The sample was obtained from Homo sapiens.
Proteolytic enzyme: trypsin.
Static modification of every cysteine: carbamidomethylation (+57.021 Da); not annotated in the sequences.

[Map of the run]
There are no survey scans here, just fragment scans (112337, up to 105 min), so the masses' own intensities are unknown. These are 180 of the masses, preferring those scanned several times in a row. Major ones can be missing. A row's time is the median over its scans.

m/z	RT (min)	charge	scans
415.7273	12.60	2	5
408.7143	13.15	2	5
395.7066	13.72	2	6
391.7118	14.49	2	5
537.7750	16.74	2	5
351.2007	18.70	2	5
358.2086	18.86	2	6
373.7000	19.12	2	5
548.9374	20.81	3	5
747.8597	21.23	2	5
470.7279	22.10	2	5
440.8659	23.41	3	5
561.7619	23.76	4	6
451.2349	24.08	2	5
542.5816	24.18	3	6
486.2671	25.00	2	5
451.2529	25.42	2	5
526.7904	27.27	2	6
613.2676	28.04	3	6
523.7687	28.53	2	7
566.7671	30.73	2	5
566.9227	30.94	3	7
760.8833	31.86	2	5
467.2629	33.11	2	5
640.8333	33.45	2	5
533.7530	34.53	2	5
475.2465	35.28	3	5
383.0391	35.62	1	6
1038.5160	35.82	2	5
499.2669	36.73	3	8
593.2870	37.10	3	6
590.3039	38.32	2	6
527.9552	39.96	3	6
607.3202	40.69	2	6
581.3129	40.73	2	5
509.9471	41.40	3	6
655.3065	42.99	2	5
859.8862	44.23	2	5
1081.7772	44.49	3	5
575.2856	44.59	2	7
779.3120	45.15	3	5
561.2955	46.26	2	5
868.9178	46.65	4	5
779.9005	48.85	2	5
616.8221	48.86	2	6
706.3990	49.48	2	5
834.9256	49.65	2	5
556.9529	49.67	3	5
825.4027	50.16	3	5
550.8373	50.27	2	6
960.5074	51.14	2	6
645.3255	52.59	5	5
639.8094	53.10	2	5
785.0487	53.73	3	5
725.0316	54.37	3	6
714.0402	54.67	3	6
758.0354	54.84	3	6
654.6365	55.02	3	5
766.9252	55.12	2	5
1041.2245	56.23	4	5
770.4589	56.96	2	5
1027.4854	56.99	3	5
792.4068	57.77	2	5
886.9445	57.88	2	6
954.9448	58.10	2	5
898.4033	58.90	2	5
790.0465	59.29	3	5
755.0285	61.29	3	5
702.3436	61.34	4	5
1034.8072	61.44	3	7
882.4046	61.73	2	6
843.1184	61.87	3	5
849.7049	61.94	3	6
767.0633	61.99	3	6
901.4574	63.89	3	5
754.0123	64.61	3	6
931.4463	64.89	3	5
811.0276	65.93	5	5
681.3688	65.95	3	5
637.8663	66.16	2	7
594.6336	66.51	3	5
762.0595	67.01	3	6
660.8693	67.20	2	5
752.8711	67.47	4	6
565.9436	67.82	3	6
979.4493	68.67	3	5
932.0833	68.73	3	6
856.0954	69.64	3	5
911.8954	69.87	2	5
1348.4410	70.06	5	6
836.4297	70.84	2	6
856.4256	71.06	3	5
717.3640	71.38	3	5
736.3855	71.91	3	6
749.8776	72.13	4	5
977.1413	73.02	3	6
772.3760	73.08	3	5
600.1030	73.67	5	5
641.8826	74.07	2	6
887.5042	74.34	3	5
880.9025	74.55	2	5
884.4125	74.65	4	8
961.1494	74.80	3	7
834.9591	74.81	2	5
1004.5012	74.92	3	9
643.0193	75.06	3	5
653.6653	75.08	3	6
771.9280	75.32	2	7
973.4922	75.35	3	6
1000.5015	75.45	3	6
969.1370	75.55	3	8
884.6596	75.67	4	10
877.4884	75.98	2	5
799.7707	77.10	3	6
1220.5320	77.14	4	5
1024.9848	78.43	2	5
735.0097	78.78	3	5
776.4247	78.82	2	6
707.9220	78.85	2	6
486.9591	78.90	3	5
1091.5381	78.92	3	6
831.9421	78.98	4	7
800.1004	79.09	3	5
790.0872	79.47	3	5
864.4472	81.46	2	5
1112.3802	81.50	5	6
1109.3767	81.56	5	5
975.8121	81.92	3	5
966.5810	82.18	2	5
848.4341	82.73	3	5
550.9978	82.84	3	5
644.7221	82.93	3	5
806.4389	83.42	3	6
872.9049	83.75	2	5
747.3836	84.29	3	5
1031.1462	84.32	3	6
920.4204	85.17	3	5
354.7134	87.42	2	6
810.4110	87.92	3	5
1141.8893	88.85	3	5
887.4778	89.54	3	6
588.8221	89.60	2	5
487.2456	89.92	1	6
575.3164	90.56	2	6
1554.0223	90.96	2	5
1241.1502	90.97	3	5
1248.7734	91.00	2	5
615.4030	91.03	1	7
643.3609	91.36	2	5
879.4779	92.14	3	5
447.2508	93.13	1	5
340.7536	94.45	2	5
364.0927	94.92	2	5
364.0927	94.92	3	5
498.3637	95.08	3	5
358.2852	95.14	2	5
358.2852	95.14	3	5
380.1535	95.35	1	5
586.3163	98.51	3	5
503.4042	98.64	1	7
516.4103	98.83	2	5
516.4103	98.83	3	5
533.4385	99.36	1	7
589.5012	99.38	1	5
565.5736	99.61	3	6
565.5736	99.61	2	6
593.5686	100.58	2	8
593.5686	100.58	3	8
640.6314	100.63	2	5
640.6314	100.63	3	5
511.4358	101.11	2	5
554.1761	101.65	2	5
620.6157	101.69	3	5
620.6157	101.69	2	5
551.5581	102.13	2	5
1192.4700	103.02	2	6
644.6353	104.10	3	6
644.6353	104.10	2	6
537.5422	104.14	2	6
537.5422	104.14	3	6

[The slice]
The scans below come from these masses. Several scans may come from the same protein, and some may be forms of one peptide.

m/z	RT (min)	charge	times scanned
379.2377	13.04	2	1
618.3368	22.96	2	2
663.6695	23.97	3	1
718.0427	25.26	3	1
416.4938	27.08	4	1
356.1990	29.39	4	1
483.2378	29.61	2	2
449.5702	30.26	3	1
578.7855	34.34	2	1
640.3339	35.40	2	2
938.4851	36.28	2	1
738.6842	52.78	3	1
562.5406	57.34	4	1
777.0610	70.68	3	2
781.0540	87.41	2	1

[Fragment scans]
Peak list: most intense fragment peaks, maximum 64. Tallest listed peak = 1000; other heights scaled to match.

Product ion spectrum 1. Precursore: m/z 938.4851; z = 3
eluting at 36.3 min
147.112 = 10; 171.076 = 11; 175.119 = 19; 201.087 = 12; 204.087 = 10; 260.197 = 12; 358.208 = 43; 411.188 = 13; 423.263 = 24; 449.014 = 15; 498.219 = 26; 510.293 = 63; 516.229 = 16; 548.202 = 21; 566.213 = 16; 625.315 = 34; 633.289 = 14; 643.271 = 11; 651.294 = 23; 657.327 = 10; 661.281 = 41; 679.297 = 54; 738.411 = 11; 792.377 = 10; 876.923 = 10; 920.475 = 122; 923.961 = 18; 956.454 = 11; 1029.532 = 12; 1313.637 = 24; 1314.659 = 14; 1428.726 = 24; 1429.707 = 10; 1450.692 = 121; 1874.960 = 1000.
Peptide: GELPLDIN(+0.98)IQEPRWDQSTFLGRAR as its M+1 isotope
Conf.: 0.50
Competing matches: something unlisted (0.50)
Protein: Sideroflexin-3 (SFXN3, Q9BWM7), if the peptide is right
Assigned peaks:
ion	m/z
b(5)	510.293
b(6)	625.315
y(1)	175.119
y(15) 2+	923.961
b(7)	738.411

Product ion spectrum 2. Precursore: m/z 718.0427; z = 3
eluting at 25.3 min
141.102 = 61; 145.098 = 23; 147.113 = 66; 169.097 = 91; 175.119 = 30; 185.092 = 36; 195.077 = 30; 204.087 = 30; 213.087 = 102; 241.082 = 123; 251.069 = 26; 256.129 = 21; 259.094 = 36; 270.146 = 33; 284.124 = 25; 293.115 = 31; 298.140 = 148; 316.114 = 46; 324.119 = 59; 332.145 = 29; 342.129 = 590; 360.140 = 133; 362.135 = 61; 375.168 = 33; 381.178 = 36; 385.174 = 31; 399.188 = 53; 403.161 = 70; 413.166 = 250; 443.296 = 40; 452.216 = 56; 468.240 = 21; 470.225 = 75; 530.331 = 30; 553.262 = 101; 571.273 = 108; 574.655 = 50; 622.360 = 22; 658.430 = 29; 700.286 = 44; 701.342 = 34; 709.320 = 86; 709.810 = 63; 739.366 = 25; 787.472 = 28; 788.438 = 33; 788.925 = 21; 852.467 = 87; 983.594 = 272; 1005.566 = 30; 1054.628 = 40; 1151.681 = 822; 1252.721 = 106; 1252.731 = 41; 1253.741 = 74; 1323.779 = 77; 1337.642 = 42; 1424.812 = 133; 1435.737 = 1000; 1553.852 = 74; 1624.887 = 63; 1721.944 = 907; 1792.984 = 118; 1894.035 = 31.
Peptide: (+42.01)-SETAPAETATPAPVEKSPAKK
Conf.: 0.99
Protein: Histone H1.5 (H1-5, P16401)
Assigned peaks:
ion	m/z
y(17)	1721.944
y(11)	1151.681
b(3)-H2O	342.129
y(9)	983.594
b(4)-H2O	413.166
int. PAE	298.140
y(14)	1424.812
b(3)	360.140
b(2)-H2O	241.082
y(18)	1792.984
int. PAETAT	571.273
y(12)	1252.721
int. AP	169.097
y(17)-H2O 2+	852.467
y(13)	1323.779
int. PAETA	470.225
y(15)	1553.852
y(1)	147.113
y(16)	1624.887
int. AP-CO	141.102
int. ETAP	399.188
y(4)	443.296
y(10)	1054.628
b(2)	259.094
int. SP	185.092
int. TAP	270.146
y(19)	1894.035
y(5)	530.331
y(6)	658.430
a(3)	332.145
y(7)	787.472
int. PAPVEK	622.360
int. SPA	256.129

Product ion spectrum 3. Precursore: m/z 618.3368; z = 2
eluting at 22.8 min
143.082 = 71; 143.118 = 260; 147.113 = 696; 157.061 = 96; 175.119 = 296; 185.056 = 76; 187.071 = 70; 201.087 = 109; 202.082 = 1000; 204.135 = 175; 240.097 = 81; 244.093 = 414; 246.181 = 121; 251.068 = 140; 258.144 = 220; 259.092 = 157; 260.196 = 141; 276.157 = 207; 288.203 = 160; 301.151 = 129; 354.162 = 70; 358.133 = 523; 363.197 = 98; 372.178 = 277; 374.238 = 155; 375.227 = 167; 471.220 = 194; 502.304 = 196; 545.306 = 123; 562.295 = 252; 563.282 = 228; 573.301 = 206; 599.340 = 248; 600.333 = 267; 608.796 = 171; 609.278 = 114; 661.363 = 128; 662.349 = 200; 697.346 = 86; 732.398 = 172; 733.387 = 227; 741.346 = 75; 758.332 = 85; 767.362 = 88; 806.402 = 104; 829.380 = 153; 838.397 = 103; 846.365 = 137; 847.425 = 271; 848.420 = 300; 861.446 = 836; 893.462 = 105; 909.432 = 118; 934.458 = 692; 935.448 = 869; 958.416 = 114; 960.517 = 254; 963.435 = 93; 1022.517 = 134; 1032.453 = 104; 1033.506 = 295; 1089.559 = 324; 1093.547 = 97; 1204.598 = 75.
Peptide: K(+14.02)ALAAGGYDVEK
Conf.: 0.90
Protein: Histone H1.5 (H1-5, P16401)
Assigned peaks:
ion	m/z
b(9)	861.446
y(1)	147.113
b(11)	1089.559
b(10)	960.517
y(2)-H2O	258.144
y(2)	276.157
y(3)	375.227
y(10)	1022.517
y(9)	909.432
y(8)	838.397
y(11)	1093.547
y(7)	767.362

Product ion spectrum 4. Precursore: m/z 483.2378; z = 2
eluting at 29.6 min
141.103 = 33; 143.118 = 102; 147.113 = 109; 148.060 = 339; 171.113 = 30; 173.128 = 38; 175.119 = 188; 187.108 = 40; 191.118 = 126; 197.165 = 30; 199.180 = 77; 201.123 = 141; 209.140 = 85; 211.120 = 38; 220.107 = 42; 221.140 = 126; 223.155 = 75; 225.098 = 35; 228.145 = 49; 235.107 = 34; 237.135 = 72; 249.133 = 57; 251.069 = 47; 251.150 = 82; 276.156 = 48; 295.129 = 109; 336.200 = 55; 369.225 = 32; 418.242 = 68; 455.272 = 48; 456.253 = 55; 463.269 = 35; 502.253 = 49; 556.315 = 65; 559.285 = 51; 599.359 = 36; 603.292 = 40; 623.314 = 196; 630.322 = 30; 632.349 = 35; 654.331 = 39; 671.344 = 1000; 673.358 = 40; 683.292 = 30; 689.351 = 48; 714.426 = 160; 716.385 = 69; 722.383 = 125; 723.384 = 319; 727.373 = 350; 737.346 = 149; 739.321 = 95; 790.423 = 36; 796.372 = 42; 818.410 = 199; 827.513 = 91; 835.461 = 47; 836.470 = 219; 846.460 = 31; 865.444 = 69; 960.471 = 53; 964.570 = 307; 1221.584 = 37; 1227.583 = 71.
Peptide: ARINTDFE
Conf.: 0.99
Protein: Secreted phosphoprotein 24 (SPP2, Q13103)
Assigned peaks:
ion	m/z
b(6)	671.344
y(1)	148.060
b(7)	818.410
y(2)	295.129
b(5)	556.315
b(2)	228.145
b(4)	455.272
b(2)-NH3	211.120
a(7)	790.423

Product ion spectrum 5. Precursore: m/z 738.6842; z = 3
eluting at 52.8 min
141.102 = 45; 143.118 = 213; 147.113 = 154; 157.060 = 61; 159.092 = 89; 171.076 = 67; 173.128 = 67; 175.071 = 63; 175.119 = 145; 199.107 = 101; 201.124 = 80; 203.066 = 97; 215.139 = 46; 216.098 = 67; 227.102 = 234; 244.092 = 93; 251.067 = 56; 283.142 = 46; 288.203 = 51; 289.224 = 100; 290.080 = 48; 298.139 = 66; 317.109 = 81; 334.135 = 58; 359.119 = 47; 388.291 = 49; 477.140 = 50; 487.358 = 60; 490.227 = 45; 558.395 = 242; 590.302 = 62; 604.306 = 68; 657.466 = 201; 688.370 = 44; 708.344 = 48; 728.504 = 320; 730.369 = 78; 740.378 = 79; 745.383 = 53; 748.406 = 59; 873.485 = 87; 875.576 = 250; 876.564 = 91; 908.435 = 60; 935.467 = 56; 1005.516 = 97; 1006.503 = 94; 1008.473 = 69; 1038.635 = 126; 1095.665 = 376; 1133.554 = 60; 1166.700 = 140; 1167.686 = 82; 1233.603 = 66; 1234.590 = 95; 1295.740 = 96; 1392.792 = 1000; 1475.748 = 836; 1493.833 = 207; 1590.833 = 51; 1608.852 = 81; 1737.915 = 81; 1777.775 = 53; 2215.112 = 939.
Peptide: SDNCEDTPEAGYFAIAVVKK
Conf.: 0.99
Protein: Serotransferrin (TF, P02787)
Assigned peaks:
ion	m/z
y(13)	1392.792
y(10)	1095.665
y(7)	728.504
y(8)	875.576
y(14)	1493.833
y(6)	657.466
y(1)	147.113
y(11)	1166.700
y(9)	1038.635
b(2)	203.066
y(12)	1295.740
y(18) 2+	1006.503
b(3)	317.109
y(15)	1608.852
y(16)	1737.915
int. PEA	298.139
a(2)	175.071
y(15)-H2O	1590.833
b(4)	477.140

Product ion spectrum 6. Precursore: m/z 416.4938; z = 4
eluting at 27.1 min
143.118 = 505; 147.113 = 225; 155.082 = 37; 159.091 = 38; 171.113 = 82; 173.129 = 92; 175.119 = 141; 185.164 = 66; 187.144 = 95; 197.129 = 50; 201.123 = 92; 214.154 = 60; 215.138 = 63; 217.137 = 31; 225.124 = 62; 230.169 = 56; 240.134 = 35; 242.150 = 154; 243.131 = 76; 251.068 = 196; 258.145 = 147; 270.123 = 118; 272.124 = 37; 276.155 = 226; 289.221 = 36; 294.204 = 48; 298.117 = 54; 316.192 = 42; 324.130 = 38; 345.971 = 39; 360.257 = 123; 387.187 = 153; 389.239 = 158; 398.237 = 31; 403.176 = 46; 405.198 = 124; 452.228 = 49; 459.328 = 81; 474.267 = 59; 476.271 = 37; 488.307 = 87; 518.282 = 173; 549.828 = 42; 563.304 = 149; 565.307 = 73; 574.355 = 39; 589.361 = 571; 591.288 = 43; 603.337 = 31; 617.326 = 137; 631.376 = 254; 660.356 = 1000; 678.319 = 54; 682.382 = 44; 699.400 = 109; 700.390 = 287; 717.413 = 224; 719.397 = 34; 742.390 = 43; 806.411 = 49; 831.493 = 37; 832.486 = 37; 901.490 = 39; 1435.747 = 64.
Peptide: IKGEHPGLSIGDVAK(+14.02)K
Conf.: 0.35
Competing matches: something unlisted (0.65)
Protein: High mobility group protein B1 (HMGB1, P09429) (or a close relative), if the peptide is right
Assigned peaks:
ion	m/z
y(6)	631.376
y(1)	147.113
y(3)	360.257
y(4)	459.328
b(5)	565.307
y(4) 2+	230.169
y(11) 2+	549.828
y(6) 2+	316.192
b(9)-H2O	901.490
y(5)	574.355
y(8)	831.493
y(2)	289.221

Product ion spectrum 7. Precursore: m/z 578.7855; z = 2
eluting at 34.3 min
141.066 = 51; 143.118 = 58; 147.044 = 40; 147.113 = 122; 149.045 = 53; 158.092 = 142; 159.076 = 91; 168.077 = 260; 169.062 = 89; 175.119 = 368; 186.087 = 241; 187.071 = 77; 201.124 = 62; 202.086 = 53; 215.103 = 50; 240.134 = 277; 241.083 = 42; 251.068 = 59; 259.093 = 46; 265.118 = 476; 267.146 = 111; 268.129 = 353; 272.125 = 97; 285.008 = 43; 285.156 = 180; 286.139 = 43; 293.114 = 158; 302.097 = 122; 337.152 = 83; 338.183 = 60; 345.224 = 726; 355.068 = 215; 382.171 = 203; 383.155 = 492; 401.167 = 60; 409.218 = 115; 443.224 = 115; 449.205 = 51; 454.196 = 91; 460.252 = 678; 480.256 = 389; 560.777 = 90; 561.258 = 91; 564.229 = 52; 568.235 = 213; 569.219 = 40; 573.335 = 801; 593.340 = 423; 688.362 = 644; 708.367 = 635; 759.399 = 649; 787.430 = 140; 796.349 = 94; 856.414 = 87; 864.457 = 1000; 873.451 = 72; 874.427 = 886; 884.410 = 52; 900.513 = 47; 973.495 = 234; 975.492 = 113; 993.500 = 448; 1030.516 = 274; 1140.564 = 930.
Peptide: YEK(+27.99)DIAAYR
Conf.: 0.90
Protein: High mobility group protein B1 (HMGB1, P09429) (or a close relative)
Assigned peaks:
ion	m/z
y(7)	864.457
y(6)	708.367
int. EK(+27.99)D-H2O	383.155
a(2)	265.118
y(8)	993.500
y(5)	593.340
y(4)	480.256
y(1)	175.119
b(2)	293.114
y(1)-NH3	158.092
y(3)	409.218
y(8)-H2O	975.492
int. EK(+27.99)D	401.167
y(2)	338.183
b(4)	564.229
b(3)	449.205

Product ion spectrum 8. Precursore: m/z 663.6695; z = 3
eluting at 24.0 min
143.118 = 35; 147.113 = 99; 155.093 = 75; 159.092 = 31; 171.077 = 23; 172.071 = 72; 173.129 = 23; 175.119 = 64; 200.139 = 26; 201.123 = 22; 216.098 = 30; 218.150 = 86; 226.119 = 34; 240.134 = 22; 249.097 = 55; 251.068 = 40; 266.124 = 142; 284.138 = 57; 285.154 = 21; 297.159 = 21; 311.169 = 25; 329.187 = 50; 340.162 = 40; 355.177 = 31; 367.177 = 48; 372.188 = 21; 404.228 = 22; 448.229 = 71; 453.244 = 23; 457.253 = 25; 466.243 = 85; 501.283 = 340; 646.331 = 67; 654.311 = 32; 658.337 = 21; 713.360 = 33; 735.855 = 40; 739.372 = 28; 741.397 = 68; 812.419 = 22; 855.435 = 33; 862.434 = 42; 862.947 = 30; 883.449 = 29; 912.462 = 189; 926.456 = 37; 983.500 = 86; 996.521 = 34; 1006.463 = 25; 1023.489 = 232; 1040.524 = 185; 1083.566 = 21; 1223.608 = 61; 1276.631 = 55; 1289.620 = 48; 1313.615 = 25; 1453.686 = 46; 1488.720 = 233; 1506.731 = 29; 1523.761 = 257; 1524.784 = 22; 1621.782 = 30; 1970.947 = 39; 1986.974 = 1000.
Peptide: HQTVPQNTGGK(+14.02)NPDPWAK
Conf.: 0.85
Competing matches: something unlisted (0.15)
Protein: Serotransferrin (TF, P02787)
Assigned peaks:
ion	m/z
y(4)	501.283
y(14)	1523.761
b(14)	1488.720
b(2)	266.124
y(1)	147.113
y(2)	218.150
b(4)	466.243
b(4)-H2O	448.229
b(12)	1276.631
b(2)-NH3	249.097
b(3)	367.177
y(16) 2+	862.434
int. PQN	340.162
b(14)-H2O 2+	735.855
y(17) 2+	926.456
y(6)	713.360
Imm-W	159.092
int. PWA	355.177
int. TGG	216.098
y(14)-NH3	1506.731
y(2)-H2O	200.139
y(2)-NH3	201.123
y(3)	404.228
y(10)	1083.566

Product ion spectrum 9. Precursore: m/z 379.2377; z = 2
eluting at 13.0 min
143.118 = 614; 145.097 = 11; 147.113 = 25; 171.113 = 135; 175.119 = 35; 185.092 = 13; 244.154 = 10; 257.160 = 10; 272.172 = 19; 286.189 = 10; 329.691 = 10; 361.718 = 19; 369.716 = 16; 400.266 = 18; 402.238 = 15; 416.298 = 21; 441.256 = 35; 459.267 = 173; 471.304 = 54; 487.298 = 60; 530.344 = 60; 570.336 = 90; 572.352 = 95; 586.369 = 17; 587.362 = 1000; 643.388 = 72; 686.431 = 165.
Peptide: AVGNLRK
Conf.: 0.99
Protein: Serotransferrin (TF, P02787)
Assigned peaks:
ion	m/z
y(5)	587.362
a(2)	143.118
y(6)	686.431
b(2)	171.113
y(5)-NH3	570.336
y(4)	530.344
int. GNLR	441.256
y(1)	147.113
y(3)	416.298
y(2)-NH3	286.189
y(4)-NH3 2+	257.160

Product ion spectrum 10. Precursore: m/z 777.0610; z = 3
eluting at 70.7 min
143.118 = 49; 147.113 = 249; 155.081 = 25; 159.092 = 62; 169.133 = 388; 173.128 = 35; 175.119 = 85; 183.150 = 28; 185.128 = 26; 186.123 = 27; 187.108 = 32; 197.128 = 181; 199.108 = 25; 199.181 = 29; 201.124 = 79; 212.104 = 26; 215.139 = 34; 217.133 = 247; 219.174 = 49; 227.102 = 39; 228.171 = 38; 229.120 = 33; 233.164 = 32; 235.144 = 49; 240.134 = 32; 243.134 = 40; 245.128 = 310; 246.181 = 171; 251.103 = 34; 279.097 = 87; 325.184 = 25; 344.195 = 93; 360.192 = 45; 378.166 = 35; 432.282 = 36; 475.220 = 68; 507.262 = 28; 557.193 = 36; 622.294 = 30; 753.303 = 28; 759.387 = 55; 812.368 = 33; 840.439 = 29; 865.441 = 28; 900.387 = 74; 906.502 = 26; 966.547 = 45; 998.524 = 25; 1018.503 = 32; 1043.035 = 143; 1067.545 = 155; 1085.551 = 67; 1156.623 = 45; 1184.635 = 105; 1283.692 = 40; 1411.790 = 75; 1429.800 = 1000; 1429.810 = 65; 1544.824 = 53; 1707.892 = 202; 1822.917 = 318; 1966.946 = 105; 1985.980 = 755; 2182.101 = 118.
Peptide: FPVYDYDPSSLRDALSASVVK
Conf.: 0.99
Protein: Secreted phosphoprotein 24 (SPP2, Q13103)
Assigned peaks:
ion	m/z
y(14)	1429.800
y(18)	1985.980
int. PV-CO	169.133
y(17)	1822.917
b(2)	245.128
y(1)	147.113
a(2)	217.133
y(16)	1707.892
int. PV	197.128
y(2)	246.181
y(19) 2+	1043.035
y(20)	2182.101
b(3)	344.195
int. YD	279.097
int. SL	201.124
y(14)-H2O	1411.790
int. PVYD	475.220
y(15)	1544.824
int. PVY	360.192
y(2)-H2O	228.171
y(4)	432.282
y(3) 2+	173.128
int. VYD	378.166
int. YD-CO	251.103
int. SV	187.108
b(4)	507.262
int. PVYDYD	753.303
int. AL	185.128

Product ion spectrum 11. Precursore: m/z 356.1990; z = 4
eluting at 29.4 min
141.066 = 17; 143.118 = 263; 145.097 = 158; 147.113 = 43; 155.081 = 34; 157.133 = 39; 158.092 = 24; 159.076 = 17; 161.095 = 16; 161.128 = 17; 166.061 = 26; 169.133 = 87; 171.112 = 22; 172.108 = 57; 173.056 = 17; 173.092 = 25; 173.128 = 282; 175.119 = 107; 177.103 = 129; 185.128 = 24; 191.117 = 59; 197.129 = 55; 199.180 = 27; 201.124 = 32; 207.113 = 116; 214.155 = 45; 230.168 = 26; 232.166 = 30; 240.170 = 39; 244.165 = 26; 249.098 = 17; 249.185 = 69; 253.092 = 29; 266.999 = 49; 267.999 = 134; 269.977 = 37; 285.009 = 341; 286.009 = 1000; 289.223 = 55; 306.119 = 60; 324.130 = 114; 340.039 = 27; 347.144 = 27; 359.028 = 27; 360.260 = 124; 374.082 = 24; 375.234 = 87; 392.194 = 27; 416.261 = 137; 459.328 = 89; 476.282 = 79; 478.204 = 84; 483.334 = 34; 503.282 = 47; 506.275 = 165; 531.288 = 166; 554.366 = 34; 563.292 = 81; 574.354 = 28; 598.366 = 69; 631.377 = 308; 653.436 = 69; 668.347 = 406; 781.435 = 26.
Peptide: GEHPGLSIGDVAK(+14.02)K
Conf.: 0.55
Competing matches: GEHPGLSIGDVAKK(+14.02) (0.30)
Protein: High mobility group protein B1 (HMGB1, P09429) (or a close relative)
Assigned peaks, taking the likeliest candidate:
ion	m/z
y(6)	631.377
y(3)	360.260
b(3)	324.130
y(4)	459.328
b(5)	478.204
b(3)-H2O	306.119
y(2)	289.223
y(1)	147.113
y(5)	574.354
y(4) 2+	230.168
a(2)	159.076

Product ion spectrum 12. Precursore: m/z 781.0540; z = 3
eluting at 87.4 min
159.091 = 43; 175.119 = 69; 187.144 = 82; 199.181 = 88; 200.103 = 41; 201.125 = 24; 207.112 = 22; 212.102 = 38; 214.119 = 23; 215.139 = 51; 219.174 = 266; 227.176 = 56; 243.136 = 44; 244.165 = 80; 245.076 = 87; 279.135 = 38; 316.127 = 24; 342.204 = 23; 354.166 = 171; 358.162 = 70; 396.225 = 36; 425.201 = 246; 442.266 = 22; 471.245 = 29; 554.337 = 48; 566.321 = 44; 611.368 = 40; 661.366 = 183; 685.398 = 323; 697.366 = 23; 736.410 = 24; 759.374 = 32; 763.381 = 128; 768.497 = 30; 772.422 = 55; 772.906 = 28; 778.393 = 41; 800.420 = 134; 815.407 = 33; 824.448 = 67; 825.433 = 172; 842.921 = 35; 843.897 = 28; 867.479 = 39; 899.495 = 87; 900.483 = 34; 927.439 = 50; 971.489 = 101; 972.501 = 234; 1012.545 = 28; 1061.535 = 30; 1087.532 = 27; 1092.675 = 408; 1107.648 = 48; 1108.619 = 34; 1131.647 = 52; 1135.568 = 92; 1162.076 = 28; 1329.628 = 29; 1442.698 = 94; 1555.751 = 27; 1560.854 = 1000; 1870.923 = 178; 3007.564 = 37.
Peptide: EDLIWELLNQAQEHFGKDK(+27.99)
Conf.: 0.20
Competing matches: EDLIWELLNQAQEHFGK(+27.99)DK (0.20); something unlisted (0.60)
Protein: Serotransferrin (TF, P02787), if the peptide is right
Assigned peaks, taking the likeliest candidate:
ion	m/z
y(15)	1870.923
y(12)	1442.698
b(2)	245.076
b(3)	358.162
y(15)-NH3 2+	927.439
Imm-W	159.091
y(13) 2+	778.393
y(14) 2+	842.921
y(6)	759.374
y(11)	1329.628
b(4)	471.245
b(8)	1012.545
y(9)	1087.532

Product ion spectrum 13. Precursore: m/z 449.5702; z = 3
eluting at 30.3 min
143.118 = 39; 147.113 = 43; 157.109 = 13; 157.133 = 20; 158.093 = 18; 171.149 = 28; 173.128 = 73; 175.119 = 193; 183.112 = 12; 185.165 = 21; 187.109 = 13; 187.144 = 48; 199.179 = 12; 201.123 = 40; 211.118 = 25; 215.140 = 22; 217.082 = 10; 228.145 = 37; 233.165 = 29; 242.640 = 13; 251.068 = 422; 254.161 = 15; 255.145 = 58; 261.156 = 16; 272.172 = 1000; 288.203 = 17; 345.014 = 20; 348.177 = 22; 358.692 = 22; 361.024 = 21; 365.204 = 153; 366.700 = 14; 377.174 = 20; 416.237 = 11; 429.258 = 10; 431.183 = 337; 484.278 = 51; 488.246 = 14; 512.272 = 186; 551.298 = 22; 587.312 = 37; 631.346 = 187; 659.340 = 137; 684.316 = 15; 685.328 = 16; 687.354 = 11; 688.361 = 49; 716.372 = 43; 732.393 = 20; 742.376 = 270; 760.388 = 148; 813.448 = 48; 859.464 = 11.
Peptide: ARHFFTVTDPR
Conf.: 0.99
Protein: Sideroflexin-3 (SFXN3, Q9BWM7)
Assigned peaks:
ion	m/z
y(2)	272.172
b(6)-H2O	742.376
y(1)	175.119
a(5)	631.346
b(4)	512.272
b(3)	365.204
b(6)	760.388
b(5)	659.340
int. TV-CO	173.128
y(2)-NH3	255.145
a(4)	484.278
y(6)	688.361
int. TV	201.123
y(5)	587.312
b(2)	228.145
b(2)-NH3	211.118
b(3)-NH3	348.177
a(6)	732.393
y(1)-NH3	158.093
y(2)-H2O	254.161
y(4)	488.246
y(1)-H2O	157.109
int. TV-H2O	183.112
b(7)	859.464
int. TD	217.082

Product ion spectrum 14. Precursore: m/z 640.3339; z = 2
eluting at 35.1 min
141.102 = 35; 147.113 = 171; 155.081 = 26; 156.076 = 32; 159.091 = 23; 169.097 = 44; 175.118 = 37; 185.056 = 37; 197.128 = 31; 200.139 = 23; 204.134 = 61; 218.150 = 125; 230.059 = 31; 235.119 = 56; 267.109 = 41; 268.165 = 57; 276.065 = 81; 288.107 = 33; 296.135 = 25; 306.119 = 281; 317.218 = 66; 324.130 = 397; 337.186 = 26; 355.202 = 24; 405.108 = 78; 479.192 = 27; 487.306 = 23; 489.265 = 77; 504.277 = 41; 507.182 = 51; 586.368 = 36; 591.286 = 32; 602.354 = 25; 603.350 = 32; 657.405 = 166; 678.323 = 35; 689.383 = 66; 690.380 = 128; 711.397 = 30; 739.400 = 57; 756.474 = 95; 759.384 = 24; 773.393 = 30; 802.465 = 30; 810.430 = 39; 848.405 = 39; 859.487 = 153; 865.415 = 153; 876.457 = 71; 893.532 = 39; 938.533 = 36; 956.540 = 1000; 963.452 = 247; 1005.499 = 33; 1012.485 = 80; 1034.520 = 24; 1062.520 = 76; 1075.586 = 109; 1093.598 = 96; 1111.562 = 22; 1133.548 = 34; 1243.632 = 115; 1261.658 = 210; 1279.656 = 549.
Peptide: GEHPGLSIGDVAK
Conf.: 0.99
Protein: High mobility group protein B1 (HMGB1, P09429) (or a close relative)
Assigned peaks:
ion	m/z
y(10)	956.540
precursor	1279.656
b(3)	324.130
b(3)-H2O	306.119
b(10)	963.452
y(1)	147.113
y(9)	859.487
y(2)	218.150
y(11)-H2O	1075.586
y(11)	1093.598
y(5)	489.265
b(11)	1062.520
y(3)	317.218
y(7)	689.383
int. PGL	268.165
int. HP	235.119
int. EH	267.109
y(10)-H2O	938.533
b(7)	678.323
b(12)	1133.548
b(6)	591.286
b(8)-H2O	773.393
y(8)	802.465
int. PG	155.081
a(3)	296.135
y(6)	602.354
a(11)	1034.520
y(2)-H2O	200.139
Another precursor seems to contribute: CDEWSVNSVGK [z=2] - y(2) 204.134, b(2) 276.065, b(3) 405.108, y(5) 504.277, y(6) 603.350, y(7) 690.380, y(8) 876.457, y(9) 1005.499

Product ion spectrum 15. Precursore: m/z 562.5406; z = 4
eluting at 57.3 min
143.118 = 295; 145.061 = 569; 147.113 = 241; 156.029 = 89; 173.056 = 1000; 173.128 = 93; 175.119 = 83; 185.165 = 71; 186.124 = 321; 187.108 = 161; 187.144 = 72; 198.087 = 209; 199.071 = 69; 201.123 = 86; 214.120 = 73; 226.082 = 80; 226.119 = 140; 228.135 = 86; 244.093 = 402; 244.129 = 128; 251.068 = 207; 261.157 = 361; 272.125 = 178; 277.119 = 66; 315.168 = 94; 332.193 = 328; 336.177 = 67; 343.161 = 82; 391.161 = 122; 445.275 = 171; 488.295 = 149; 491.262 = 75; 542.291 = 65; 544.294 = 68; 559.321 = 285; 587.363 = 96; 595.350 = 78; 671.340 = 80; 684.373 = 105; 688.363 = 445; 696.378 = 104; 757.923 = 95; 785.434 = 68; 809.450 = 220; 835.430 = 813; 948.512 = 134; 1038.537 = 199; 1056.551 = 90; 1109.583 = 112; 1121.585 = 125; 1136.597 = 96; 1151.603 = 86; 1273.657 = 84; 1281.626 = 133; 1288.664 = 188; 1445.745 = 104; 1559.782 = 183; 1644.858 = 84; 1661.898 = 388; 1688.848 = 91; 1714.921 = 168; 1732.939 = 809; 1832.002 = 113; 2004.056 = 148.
Peptide: DGAGDVAFVK(+14.02)HSTIFENLANK
Conf.: 0.85
Competing matches: something unlisted (0.15)
Protein: Serotransferrin (TF, P02787)
Assigned peaks:
ion	m/z
b(2)	173.056
y(7)	835.430
y(15)	1732.939
a(2)	145.061
y(6)	688.363
b(3)	244.093
y(14)	1661.898
y(2)	261.157
y(3)	332.193
y(5)	559.321
y(1)	147.113
b(15)	1559.782
int. GDV	272.125
y(4)	445.275
y(15)-H2O	1714.921
y(18)	2004.056
y(8)	948.512
b(13)-H2O	1281.626
y(2)-NH3	244.129
int. FEN	391.161
y(16)	1832.002
y(10)	1136.597
y(13) 2+	757.923
y(3)-NH3	315.168
b(16)	1688.848
int. NL	228.135
y(14)-NH3	1644.858
y(11)	1273.657
int. AGDV	343.161
y(6)-NH3	671.340
b(3)-H2O	226.082
y(6)-NH3 2+	336.177
int. FE	277.119
y(5)-NH3	542.291

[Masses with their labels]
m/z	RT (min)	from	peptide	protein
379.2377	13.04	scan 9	AVGNLRK	TF
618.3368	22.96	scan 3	K(+14.02)ALAAGGYDVEK	H1-5
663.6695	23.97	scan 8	HQTVPQNTGGK(+14.02)NPDPWAK	TF
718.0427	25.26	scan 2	(+42.01)-SETAPAETATPAPVEKSPAKK	H1-5
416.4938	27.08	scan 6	IKGEHPGLSIGDVAK(+14.02)K (only a guess)	HMGB1 (or a close relative), if the peptide is right
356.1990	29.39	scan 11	GEHPGLSIGDVAK(+14.02)K (site uncertain)	HMGB1 (or a close relative)
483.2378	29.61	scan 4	ARINTDFE	SPP2
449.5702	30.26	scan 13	ARHFFTVTDPR	SFXN3
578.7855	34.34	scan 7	YEK(+27.99)DIAAYR	HMGB1 (or a close relative)
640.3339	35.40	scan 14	GEHPGLSIGDVAK	HMGB1 (or a close relative)
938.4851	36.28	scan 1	GELPLDIN(+0.98)IQEPRWDQSTFLGRAR as its M+1 isotope (uncertain)	SFXN3, if the peptide is right
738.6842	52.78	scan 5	SDNCEDTPEAGYFAIAVVKK	TF
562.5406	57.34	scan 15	DGAGDVAFVK(+14.02)HSTIFENLANK	TF
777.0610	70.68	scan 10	FPVYDYDPSSLRDALSASVVK	SPP2
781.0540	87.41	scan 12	EDLIWELLNQAQEHFGKDK(+27.99) (only a guess)	TF, if the peptide is right

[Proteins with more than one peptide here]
- Scans 2 and 3: 2 peptides of Histone H1.5 (H1-5, P16401). These scans cover residues 2-22 and 67-78 of its 226 residues.
- Scans 4 and 10: 2 peptides of Secreted phosphoprotein 24 (SPP2, Q13103). These scans cover residues 30-50 and 204-211 of its 211 residues.
- Scans 5, 8, 9 and 15: 4 peptides of Serotransferrin (TF, P02787). These scans cover residues 216-236, 434-453, 554-571 and 677-683 of its 698 residues. Scan 12 may belong here too.
- Scans 7, 11 and 14: 3 peptides of High mobility group protein B1 (HMGB1, P09429). These scans cover residues 115-128 and 155-163 of its 215 residues. Each could also come from a close relative. Scan 6 may belong here too.